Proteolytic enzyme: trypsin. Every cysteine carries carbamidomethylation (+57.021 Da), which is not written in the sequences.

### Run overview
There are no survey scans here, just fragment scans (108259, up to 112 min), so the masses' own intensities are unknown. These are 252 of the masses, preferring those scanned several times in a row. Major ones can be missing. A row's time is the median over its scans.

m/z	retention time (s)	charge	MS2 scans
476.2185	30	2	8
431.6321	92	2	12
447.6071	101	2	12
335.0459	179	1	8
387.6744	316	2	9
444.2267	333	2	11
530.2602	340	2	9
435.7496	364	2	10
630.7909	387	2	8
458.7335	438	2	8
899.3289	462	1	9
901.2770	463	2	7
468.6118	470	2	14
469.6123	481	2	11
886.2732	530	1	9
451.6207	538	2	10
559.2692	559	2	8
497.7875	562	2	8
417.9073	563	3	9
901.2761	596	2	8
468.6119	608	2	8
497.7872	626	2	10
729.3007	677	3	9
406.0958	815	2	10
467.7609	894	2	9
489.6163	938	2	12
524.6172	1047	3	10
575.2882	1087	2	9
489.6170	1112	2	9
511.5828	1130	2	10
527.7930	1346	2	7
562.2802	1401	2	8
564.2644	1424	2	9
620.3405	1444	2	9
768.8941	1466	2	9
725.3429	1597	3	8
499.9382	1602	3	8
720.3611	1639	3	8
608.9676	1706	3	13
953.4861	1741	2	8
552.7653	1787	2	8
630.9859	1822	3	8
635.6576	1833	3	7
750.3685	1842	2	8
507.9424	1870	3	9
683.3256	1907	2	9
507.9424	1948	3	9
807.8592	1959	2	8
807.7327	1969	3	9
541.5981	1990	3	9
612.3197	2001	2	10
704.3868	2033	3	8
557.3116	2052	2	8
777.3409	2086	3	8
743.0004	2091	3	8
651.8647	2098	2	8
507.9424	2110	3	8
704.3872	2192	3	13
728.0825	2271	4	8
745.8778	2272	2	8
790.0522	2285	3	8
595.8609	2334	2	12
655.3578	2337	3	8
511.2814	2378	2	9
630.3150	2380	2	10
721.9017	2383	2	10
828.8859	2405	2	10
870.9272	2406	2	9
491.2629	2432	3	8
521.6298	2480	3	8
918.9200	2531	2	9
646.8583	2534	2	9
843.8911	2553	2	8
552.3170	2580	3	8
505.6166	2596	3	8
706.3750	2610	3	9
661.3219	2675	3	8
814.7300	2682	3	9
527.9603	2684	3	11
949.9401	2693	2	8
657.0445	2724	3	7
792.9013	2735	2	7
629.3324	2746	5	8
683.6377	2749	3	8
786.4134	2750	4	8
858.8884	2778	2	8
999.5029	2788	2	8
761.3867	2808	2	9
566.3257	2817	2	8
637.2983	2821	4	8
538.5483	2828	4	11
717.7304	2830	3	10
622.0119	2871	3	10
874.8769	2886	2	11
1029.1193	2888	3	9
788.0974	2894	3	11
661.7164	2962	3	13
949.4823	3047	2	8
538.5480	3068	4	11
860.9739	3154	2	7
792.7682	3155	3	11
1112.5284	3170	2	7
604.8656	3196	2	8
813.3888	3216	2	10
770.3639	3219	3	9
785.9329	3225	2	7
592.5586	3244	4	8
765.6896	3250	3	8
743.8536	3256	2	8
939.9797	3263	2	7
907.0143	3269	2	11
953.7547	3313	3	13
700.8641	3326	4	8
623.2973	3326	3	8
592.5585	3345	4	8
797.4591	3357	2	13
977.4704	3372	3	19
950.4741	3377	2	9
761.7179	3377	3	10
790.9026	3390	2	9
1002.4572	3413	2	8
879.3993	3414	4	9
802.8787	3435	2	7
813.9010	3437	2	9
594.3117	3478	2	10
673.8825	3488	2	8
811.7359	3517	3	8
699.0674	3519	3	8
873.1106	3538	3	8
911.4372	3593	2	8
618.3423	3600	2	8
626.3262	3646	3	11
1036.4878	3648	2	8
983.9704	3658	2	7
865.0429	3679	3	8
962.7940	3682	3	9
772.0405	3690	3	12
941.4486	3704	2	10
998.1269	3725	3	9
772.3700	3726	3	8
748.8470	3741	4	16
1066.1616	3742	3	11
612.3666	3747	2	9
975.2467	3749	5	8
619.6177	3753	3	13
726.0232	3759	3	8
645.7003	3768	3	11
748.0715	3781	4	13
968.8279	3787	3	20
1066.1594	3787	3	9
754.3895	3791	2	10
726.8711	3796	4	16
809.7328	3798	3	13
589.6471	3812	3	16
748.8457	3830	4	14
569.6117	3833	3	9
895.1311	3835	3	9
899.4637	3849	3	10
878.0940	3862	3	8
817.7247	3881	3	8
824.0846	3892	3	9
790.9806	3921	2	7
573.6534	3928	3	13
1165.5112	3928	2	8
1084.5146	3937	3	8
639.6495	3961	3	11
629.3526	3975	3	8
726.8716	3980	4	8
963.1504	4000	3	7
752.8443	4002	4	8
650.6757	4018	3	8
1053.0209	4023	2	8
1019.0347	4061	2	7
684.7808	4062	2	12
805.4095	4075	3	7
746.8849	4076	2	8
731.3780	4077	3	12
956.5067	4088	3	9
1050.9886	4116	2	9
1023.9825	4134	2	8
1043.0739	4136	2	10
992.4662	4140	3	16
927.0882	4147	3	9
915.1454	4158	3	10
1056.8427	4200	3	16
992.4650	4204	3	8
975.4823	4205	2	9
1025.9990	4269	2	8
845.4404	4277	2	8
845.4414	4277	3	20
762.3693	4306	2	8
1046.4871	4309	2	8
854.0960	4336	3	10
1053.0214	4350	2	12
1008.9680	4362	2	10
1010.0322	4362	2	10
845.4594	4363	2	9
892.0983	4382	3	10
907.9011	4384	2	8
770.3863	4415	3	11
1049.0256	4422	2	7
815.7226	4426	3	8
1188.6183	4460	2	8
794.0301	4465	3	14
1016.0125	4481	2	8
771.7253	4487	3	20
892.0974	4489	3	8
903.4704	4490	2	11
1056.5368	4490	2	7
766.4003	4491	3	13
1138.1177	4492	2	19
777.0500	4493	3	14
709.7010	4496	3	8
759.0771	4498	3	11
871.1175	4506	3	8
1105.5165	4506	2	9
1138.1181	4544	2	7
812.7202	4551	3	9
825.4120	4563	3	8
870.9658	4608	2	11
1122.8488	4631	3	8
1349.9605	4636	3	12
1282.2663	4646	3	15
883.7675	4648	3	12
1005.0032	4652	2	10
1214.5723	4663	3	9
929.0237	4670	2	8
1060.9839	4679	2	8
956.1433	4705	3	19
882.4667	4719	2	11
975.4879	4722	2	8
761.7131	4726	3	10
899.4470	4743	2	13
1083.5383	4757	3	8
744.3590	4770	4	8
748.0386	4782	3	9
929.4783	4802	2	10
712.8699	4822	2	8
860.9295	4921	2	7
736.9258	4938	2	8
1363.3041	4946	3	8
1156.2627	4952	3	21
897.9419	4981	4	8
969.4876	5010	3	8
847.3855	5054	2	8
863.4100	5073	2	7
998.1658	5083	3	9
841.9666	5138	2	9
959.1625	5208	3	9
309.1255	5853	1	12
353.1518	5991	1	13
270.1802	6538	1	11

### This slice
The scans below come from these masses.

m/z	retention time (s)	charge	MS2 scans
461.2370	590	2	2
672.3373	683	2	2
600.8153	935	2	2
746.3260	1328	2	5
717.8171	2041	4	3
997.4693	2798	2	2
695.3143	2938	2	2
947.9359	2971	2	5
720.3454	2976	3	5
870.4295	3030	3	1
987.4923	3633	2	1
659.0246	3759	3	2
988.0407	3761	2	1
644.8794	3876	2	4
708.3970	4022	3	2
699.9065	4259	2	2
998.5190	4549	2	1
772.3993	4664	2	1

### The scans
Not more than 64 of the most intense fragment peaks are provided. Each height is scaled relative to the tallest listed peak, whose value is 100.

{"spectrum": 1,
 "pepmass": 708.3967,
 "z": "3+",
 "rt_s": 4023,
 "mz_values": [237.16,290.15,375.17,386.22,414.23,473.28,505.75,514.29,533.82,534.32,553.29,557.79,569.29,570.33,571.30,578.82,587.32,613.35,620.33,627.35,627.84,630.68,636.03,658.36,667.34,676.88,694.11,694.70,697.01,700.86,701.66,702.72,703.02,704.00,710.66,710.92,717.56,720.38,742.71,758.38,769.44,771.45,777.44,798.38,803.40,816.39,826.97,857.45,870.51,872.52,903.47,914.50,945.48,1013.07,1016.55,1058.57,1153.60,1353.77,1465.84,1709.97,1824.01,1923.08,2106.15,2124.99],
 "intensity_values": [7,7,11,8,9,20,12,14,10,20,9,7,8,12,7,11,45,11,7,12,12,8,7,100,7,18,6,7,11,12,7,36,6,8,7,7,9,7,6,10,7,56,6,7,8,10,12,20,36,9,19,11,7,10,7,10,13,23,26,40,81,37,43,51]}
Putative peptide: VTVNGVDMKLPVVLANGQIR
Certainty: near certain, 99%
Identified fragments: y6 658.36, y17 1824.01, y7 771.45, y5 587.32, y16 1709.97, y18 1923.08, precursor-NH3+++ 702.72, y8 870.51, b14 1465.84, y4 473.28, b13++ 676.88, b12++ 627.35, y15++ 826.97, b6 570.33, int. DMK 375.17, y10++ 533.82, b8 816.39, b4 414.23, b6-NH3 553.29, b11-NH3++ 569.29, y7++ 386.22, b7-H2O 667.34, b8-H2O 798.38, y14++ 777.44

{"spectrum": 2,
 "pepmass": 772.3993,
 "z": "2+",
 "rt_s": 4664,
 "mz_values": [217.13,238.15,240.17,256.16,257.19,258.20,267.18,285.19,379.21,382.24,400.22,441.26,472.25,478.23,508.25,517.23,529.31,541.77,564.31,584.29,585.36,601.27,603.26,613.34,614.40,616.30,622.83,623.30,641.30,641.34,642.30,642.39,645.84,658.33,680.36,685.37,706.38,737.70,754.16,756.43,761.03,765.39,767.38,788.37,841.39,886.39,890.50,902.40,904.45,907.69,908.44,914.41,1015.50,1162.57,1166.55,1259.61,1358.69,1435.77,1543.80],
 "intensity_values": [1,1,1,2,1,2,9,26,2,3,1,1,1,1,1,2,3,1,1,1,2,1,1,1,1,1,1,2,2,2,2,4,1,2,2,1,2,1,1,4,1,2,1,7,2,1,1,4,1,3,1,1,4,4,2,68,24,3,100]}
Putative peptide: GKVPFINFFDGFR
Certainty: near certain, 99%
Identified fragments: precursor 1543.80, y10 1259.61, b3 285.19, y11 1358.69, b3-H2O 267.18, y6 788.37, b6 642.39, y8 1015.50, b7 756.43, y9 1162.57, y7 902.40, b4 382.24, b5 529.31, y3 379.21, y5-H2O 623.30, y5 641.30, y8++ 508.25, a3 257.19, int. PFIN 472.25, a6 614.40

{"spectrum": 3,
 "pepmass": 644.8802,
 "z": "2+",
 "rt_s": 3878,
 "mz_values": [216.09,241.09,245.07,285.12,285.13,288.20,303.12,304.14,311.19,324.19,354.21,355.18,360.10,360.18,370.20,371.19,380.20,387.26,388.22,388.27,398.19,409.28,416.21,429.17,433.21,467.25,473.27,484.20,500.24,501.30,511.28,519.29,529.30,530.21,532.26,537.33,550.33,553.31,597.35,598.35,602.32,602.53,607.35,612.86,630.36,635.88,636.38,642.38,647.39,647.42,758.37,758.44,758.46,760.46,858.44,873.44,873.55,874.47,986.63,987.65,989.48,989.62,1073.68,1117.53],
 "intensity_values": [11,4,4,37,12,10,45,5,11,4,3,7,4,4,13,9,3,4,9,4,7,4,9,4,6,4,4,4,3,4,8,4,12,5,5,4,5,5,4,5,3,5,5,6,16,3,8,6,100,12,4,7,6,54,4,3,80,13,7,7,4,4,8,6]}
Putative peptide: TNSILLPYVIR
Certainty: near certain, 99%
Identified fragments: y5 647.39, y7 873.55, y6 760.46, b3 303.12, b3-H2O 285.12, y5-NH3 630.36, b5 529.30, b2 216.09, y2 288.20, a4 388.22, b4 416.21, precursor-NH3++ 636.38, y9 1073.68, b5-H2O 511.28, b4-H2O 398.19, y8 986.63, b6 642.38, y4 550.33, y5++ 324.19, y9++ 537.33, a5 501.30, y3 387.26, precursor-H2O++ 635.88

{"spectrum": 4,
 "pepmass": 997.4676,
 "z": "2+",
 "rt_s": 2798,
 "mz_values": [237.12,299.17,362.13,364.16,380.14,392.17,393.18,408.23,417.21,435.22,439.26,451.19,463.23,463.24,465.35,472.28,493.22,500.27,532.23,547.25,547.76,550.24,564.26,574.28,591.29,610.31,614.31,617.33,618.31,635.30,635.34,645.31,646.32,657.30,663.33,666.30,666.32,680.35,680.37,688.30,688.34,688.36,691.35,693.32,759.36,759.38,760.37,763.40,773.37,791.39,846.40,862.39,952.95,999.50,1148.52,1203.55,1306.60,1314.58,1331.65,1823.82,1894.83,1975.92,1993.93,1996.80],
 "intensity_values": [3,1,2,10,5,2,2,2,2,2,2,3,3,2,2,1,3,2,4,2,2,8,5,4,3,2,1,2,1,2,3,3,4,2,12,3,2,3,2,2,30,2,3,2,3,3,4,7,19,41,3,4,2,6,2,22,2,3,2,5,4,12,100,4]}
Putative peptide: VATYDLQPEMSAPQVCGK
Certainty: near certain, 99%
Identified fragments: precursor 1993.93, b7 791.39, y6 688.34, y11 1203.55, b7-H2O 773.37, b6 663.33, y3 364.16, b5 550.24, y16 1823.82, y17 1894.83, y5-NH3 574.28, b5-H2O 532.23, y4 463.23, y7 759.38, b6-H2O 645.31, int. TYDL 493.22, y5 591.29, a6 635.34, y8 846.40, y12-NH3 1314.58, y12++ 666.30, y12-H2O++ 657.30, b4-H2O 417.21, b4 435.22, b10 1148.52, b12 1306.60

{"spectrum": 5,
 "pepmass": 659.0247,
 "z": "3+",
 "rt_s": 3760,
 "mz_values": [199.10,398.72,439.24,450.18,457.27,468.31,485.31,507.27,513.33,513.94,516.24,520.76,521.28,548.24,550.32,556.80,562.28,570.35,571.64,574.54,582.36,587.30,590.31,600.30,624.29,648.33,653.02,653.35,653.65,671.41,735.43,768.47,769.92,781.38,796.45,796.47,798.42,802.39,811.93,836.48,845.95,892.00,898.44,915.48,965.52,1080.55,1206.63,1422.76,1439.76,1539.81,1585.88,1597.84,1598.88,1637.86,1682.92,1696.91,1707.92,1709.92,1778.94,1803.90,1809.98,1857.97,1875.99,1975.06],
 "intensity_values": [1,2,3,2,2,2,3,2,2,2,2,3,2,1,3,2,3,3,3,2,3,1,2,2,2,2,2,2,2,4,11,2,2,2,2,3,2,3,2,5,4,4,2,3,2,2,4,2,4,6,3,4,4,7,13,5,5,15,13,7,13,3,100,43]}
Putative peptide: VPAATKIDVDETGKITGLF
Certainty: near certain, 99%
Identified fragments: y18 1875.99, precursor 1975.06, y17 1778.94, b18 1809.98, y7 735.43, y16 1707.92, y8 836.48, b17 1696.91, y16-NH3++ 845.95, y18-H2O 1857.97, int. PAATKI 582.36, y5 550.32, precursor-NH3+++ 653.35, b8 796.45, y10 1080.55, y9 965.52, y11++ 590.31, precursor-H2O+++ 653.02, b16-NH3++ 811.93, b8++ 398.72, b15++ 769.92

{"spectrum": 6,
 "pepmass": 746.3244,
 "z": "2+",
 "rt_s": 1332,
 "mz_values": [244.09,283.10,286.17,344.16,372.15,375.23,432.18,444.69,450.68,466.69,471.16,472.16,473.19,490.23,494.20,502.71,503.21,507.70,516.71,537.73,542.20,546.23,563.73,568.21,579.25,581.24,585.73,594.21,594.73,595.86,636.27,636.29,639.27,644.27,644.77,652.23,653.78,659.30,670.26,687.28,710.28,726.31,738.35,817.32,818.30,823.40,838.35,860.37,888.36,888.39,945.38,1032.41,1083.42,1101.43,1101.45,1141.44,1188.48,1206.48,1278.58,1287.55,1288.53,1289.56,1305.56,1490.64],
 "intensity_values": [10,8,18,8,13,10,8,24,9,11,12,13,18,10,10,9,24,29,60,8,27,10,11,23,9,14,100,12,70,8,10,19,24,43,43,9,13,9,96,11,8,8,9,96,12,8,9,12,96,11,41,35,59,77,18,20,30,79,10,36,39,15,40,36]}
Putative peptide: unidentified

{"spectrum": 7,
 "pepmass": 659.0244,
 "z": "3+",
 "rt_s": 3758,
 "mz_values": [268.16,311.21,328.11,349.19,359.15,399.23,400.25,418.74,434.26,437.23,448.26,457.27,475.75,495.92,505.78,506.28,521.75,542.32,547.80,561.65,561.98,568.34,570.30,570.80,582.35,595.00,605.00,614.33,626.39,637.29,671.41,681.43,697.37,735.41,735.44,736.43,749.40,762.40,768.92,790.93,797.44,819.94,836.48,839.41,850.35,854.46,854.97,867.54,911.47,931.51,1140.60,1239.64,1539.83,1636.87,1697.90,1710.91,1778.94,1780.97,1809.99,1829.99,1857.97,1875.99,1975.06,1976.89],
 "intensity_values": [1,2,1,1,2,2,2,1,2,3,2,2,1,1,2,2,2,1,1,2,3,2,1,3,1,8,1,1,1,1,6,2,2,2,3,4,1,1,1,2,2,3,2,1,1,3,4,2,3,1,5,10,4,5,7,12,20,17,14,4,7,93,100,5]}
The same precursor as scan 5 and at about the same time. Recurring here: scan 5's b18, y7, y8, y17 and y18.
Putative peptide: VPAATKIDVDETGKITGLF
Certainty: near certain, 99%
Identified fragments: precursor 1975.06, y18 1875.99, y17 1778.94, b18 1809.99, y18-H2O 1857.97, y15 1636.87, y16++ isotope 854.97, y4 437.23, y7 735.44, y16++ 854.46, b6 568.34, b9++ 448.26, b10++ isotope 506.28, b10++ 505.78, b7 681.43, y8 836.48, y8++ 418.74, b3 268.16, b11++ 570.30

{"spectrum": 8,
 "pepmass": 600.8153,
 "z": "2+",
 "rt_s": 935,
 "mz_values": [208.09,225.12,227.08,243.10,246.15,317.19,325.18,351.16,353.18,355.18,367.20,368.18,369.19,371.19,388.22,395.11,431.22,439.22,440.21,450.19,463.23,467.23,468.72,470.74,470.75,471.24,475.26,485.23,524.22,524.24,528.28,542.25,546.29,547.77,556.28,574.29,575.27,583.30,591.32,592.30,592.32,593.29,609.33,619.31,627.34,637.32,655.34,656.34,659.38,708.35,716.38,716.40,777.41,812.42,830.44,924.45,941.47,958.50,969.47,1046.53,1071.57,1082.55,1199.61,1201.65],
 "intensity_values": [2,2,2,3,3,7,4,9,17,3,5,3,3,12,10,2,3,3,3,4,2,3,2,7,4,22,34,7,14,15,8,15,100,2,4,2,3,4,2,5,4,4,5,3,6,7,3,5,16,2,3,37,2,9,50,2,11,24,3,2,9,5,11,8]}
Putative peptide: ELQNGIASAAAR
Certainty: near certain, 99%
Identified fragments: y6 546.29, y9 830.44, y8 716.40, y5 475.26, y10 958.50, y10-NH3++ 471.24, b3-H2O 353.18, y7 659.38, b5-H2O 524.24, b5 542.25, b3 371.19, y10-NH3 941.47, y4 388.22, y11 1071.57, y9-H2O 812.42, y6-H2O 528.28, y3 317.19, b4 485.23, b6-H2O 637.32, a6 627.34, precursor-NH3++ 592.30, y10-H2O++ 470.75, y2 246.15, b4-H2O 467.23, b6 655.34, b2-H2O 225.12, b7-H2O 708.35

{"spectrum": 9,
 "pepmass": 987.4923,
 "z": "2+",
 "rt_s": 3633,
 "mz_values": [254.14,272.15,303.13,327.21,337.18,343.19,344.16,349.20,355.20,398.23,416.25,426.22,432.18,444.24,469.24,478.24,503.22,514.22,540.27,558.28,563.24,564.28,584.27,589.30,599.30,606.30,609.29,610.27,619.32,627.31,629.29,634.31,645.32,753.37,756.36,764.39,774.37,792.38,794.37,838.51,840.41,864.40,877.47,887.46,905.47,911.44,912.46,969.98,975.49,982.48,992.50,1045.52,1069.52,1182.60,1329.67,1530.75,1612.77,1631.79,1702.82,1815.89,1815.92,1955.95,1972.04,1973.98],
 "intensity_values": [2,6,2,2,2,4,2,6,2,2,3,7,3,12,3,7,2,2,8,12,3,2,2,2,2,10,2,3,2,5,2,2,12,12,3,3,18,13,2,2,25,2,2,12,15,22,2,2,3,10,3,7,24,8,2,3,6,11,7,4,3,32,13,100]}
Putative peptide: ASLATNSFLSAASFQETTK
Certainty: near certain, 99%
Identified fragments: precursor 1973.98, y7 840.41, y10 1069.52, y8 911.44, b8-H2O 774.37, b9 905.47, b8 792.38, b7 645.32, b5 444.24, b6 558.28, b9-H2O 887.46, y6 753.37, y15 1631.79, y5 606.30, y9 982.48, b6-H2O 540.27, y11 1182.60, b5-H2O 426.22, y4 478.24, b11-H2O 1045.52, y16 1702.82, y3 349.20, b7-H2O 627.31, b4 343.19, b10-NH3 975.49, y17 1815.92, a8 764.39, a5 416.25, b10 992.50, y14 1530.75, a9 877.47, int. TNS 303.13, y12 1329.67

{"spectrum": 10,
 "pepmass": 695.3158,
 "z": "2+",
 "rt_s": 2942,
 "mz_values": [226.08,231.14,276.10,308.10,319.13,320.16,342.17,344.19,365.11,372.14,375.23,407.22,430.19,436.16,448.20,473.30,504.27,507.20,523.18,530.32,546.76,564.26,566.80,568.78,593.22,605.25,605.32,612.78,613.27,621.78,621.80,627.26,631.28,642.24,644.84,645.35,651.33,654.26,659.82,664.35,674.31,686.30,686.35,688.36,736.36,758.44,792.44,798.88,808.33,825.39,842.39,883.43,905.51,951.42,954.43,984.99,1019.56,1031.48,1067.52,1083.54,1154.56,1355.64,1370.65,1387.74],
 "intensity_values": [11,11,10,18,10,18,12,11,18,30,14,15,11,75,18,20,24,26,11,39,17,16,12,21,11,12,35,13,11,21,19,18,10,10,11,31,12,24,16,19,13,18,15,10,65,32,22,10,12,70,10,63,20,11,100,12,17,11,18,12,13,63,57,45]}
Putative peptide: FCQAFMTELSR
Certainty: near certain, 99%
Identified fragments: b3 436.16, y6 736.36, y7 883.43, y5 605.32, b4 507.20, y4 504.27, b5 654.26, y10++ 621.78, b2 308.10, precursor-H2O++ 686.30, y3 375.23, y10-H2O++ 612.78, y10-NH3++ 613.27

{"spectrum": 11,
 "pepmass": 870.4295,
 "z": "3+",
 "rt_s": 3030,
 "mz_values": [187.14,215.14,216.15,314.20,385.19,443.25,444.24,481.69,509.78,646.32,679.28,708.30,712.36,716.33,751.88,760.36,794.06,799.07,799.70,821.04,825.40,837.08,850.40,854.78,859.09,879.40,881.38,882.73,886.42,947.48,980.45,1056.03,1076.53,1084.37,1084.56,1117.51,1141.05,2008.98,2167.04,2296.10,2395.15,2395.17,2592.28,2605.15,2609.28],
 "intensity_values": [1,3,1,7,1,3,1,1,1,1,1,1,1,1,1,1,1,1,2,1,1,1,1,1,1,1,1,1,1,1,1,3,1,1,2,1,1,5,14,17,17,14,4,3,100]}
Putative peptide: TLVEGTDYDLNVSANKDVINATEK
Certainty: very likely, 90%
Identified fragments: precursor 2609.28, y21 2296.10, y22 2395.17, y20 2167.04, y18 2008.98, b4 443.25, b2 215.14, y17++ 947.48, b8 879.40, y14++ 751.88

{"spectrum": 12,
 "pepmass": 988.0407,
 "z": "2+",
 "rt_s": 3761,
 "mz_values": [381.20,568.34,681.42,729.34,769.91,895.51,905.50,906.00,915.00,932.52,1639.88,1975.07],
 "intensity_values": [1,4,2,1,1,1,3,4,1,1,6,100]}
Putative peptide: VPAATKIDVDETGKITGLF
Certainty: very likely, 90%
Identified fragments: b16 1639.88, b6 568.34, b18++ isotope 906.00, b18++ 905.50, b7 681.42, b9 895.51, b15++ 769.91

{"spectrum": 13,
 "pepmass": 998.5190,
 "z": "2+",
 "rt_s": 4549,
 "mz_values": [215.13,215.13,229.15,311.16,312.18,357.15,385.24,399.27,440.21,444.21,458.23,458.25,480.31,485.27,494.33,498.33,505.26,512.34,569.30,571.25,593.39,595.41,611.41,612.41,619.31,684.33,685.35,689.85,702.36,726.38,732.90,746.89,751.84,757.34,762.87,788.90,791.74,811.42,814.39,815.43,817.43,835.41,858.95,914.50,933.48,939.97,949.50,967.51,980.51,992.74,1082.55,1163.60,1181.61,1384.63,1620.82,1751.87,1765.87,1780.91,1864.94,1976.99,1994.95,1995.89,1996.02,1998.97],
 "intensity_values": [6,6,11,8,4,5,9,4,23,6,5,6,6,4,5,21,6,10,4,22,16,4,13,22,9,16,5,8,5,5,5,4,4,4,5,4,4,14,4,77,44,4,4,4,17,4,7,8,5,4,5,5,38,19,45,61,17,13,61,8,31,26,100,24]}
Putative peptide: ELPTREQIDVPVNEMLI
Certainty: near certain, 99%
Identified fragments: y7 815.43, b15 1751.87, b16 1864.94, b14 1620.82, b10 1181.61, int. PVNE 440.21, y5 619.31, b8 967.51, b8-H2O 949.50, y4 505.26, b9 1082.55, b10-H2O 1163.60, b6 726.38, y8 914.50

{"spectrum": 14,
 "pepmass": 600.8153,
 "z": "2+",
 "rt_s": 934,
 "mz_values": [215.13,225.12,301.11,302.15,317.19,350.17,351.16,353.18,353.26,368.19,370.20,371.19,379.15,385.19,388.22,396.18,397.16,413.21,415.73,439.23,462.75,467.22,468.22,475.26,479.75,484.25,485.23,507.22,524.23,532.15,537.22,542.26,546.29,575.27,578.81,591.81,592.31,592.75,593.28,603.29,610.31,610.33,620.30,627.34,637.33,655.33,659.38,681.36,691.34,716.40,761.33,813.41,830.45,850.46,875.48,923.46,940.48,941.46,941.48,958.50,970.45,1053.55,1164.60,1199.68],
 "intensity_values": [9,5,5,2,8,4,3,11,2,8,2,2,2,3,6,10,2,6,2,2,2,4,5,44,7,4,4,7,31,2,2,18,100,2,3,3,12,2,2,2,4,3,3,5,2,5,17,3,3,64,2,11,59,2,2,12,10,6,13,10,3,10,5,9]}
Same precursor as scan 8 and at about the same time. Recurring here: that scan's y3, y4, y5, y6, y7, y8, y9 and y10.
Putative peptide: ELQNGIASAAAR
Certainty: near certain, 99%
Identified fragments: y6 546.29, y8 716.40, y9 830.45, y5 475.26, b5-H2O 524.23, b5 542.26, y7 659.38, y10-NH3 941.48, precursor-NH3++ 592.31, b3-H2O 353.18, b8 813.41, y10 958.50, y11-H2O 1053.55, y10-H2O 940.48, y3 317.19, y10++ 479.75, y4 388.22, int. LQNG 413.21, b2-H2O 225.12, a6 627.34, b6 655.33, b4 485.23, b4-H2O 467.22, precursor-H2O++ 591.81, b3 371.19, y9++ 415.73, b6-H2O 637.33

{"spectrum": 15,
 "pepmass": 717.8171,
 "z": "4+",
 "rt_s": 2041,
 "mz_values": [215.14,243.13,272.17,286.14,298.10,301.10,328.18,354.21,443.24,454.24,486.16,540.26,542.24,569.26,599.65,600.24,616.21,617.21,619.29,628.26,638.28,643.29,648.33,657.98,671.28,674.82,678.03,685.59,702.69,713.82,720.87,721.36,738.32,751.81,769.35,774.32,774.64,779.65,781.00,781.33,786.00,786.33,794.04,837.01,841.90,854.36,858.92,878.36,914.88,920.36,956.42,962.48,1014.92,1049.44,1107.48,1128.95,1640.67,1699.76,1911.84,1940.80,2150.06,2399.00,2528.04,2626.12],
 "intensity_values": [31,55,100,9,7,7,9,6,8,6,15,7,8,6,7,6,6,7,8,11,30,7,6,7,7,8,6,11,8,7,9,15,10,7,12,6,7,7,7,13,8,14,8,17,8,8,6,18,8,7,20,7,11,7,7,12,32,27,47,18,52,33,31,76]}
Putative peptide: ELVEGENADPDYFGRDTGDASKDDPR
Certainty: toss-up, 60%
Also possible: other [toss-up, 40%]
Identified fragments: y2 272.17, y24 2626.12, b2 243.13, y17 1911.84, a2 215.14, y15 1699.76, y17++ 956.42, y21+++ isotope 781.33, int. VEG 286.14, y19++ 1049.44, y21+++ 781.00

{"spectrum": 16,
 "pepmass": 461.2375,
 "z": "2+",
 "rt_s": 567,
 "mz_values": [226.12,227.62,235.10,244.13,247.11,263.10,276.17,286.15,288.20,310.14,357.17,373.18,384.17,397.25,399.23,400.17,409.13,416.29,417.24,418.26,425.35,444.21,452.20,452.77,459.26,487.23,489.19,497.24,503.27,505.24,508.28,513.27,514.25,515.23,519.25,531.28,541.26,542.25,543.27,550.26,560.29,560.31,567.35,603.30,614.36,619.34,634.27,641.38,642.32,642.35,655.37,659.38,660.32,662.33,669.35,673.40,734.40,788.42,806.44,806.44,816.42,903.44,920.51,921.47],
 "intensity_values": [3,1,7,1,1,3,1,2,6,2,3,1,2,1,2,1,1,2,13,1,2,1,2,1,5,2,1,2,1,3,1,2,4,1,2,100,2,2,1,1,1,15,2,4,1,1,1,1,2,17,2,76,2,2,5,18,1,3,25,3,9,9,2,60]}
Putative peptide: DFKNELR
Certainty: near certain, 99%
Identified fragments: y4 531.28, y5 659.38, precursor 921.47, y5-NH3 642.35, y3 417.24, a2 235.10, y2 288.20, y4-NH3 514.25, y6 806.44, b2 263.10, int. NEL 357.17, int. FKNE 519.25, b4-H2O 487.23, y3-H2O 399.23, y4-H2O 513.27, int. FK 276.17, b3-H2O 373.18, b5 634.27

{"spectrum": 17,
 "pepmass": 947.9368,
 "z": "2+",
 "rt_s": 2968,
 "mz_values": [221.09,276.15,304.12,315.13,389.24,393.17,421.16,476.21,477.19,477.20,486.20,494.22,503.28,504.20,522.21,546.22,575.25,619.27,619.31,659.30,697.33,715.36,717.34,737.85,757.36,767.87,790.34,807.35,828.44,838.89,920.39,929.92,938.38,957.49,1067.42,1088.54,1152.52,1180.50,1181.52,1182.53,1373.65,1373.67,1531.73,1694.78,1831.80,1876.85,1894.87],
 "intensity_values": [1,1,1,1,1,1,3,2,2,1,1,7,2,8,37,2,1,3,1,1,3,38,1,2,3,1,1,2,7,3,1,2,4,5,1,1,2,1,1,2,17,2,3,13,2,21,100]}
Putative peptide: unidentified

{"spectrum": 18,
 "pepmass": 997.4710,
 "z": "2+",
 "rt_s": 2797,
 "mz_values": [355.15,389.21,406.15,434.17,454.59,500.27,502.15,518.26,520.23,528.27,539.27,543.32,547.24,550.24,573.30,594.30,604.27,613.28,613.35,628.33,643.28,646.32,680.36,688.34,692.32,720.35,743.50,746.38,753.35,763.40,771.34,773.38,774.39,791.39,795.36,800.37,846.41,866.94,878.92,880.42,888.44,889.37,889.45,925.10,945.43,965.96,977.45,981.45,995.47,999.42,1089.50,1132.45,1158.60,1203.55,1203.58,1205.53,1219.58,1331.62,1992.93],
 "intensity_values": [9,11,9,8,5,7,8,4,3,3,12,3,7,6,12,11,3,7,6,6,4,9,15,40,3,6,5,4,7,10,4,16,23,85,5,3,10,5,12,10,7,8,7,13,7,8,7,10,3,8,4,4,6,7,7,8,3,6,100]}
The same precursor as scan 4 and at about the same time. The peaks in common include that scan's b7, y6, y8 and y11.
Putative peptide: VATYDLQPEMSAPQVCGK
Certainty: very likely, 90%
Identified fragments: b7 791.39, y6 688.34, b7-H2O 773.38, y8 846.41, a7 763.40, b8 888.44, b8 isotope 889.45, y9 977.45, y11 1203.55, y12 1331.62

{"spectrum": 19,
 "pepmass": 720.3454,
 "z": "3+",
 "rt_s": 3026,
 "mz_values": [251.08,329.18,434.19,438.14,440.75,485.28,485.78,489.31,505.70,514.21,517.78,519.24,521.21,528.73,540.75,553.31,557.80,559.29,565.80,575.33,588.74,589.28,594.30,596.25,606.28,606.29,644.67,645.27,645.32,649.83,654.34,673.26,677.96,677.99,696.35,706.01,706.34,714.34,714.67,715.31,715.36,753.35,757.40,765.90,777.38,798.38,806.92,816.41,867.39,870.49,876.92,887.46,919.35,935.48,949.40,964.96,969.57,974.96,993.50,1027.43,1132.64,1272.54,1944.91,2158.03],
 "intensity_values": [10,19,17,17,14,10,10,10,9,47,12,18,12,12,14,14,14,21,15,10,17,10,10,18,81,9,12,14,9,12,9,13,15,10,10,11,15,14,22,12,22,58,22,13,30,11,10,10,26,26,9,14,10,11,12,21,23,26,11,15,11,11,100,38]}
Putative peptide: TLGDEKLIVYCNFSENTR
Certainty: near certain, 99%
Identified fragments: y16 1944.91, y5 606.28, y6 753.35, y8++ 514.21, b13++ 777.38, y7 867.39, b8 870.49, b9 969.57, b7 757.40, precursor-NH3+++ 714.67, y4 519.24, y7++ 434.19, int. YCN 438.14, y8 1027.43, precursor-H2O+++ 714.34, y10++ 645.27, b10-H2O++ 557.80, y10-NH3 1272.54, b10 1132.64, b9++ isotope 485.78, b9++ 485.28, y8-NH3++ 505.70, b15-NH3++ 876.92

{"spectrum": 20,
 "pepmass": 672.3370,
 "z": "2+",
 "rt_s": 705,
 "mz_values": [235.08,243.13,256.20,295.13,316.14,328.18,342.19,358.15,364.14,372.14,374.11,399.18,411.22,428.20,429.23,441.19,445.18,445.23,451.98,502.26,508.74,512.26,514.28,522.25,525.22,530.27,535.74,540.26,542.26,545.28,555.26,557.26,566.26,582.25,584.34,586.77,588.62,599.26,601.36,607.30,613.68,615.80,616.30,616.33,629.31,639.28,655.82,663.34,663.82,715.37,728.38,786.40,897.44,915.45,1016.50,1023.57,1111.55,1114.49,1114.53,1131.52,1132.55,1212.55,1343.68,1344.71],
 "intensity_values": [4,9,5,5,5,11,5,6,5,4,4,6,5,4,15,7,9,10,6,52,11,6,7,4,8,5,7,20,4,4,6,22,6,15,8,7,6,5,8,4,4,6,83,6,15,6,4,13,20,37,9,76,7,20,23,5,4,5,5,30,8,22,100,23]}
Putative peptide: IVDTEAVNGPSNK
Certainty: near certain, 99%
Identified fragments: y6 616.30, y8 786.40, y5 502.26, y7 715.37, y11 1131.52, y10 1016.50, y11-H2O++ 557.26, precursor-NH3++ 663.82, b5-H2O 540.26, y9 915.45, b4 429.23, b6 629.31, precursor-H2O++ 663.34, b3 328.18, y10++ 508.74, y4 445.23, b7 728.38, y9-H2O 897.44, y11++ 566.26, y12++ 615.80, b4-H2O 411.22, y6-NH3 599.26, y11-NH3 1114.49, y4-NH3 428.20

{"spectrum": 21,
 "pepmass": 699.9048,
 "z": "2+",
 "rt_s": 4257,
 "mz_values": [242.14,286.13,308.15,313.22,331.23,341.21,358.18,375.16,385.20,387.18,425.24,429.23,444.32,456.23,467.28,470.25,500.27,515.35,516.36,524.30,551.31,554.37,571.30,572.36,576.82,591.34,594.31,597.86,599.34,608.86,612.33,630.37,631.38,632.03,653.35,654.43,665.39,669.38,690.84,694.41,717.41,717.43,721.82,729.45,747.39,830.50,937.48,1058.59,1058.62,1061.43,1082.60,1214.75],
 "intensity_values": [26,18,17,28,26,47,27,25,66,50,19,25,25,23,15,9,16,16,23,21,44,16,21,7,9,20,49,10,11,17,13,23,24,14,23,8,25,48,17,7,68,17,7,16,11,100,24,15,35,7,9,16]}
Putative peptide: AIGVEVISDAILAK
Certainty: near certain, 99%
Identified fragments: y8 830.50, y7 717.41, int. GVEV 385.20, int. ISDA 387.18, b4 341.21, b6-H2O 551.31, y10 1058.62, y3 331.23, b3 242.14, y4 444.32, b10-H2O 937.48, y6 630.37, y5 515.35, y12-NH3++ 599.34

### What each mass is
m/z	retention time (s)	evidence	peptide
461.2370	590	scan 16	DFKNELR
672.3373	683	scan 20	IVDTEAVNGPSNK
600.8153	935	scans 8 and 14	ELQNGIASAAAR
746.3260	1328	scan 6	unlabelled
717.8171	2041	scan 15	ELVEGENADPDYFGRDTGDASKDDPR (uncertain)
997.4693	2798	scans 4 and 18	VATYDLQPEMSAPQVCGK
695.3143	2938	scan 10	FCQAFMTELSR
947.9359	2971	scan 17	unlabelled
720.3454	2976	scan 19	TLGDEKLIVYCNFSENTR
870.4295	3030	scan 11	TLVEGTDYDLNVSANKDVINATEK
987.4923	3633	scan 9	ASLATNSFLSAASFQETTK
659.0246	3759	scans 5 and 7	VPAATKIDVDETGKITGLF
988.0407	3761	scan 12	VPAATKIDVDETGKITGLF
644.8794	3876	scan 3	TNSILLPYVIR
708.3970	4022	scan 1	VTVNGVDMKLPVVLANGQIR
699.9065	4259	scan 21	AIGVEVISDAILAK
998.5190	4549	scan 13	ELPTREQIDVPVNEMLI
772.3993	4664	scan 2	GKVPFINFFDGFR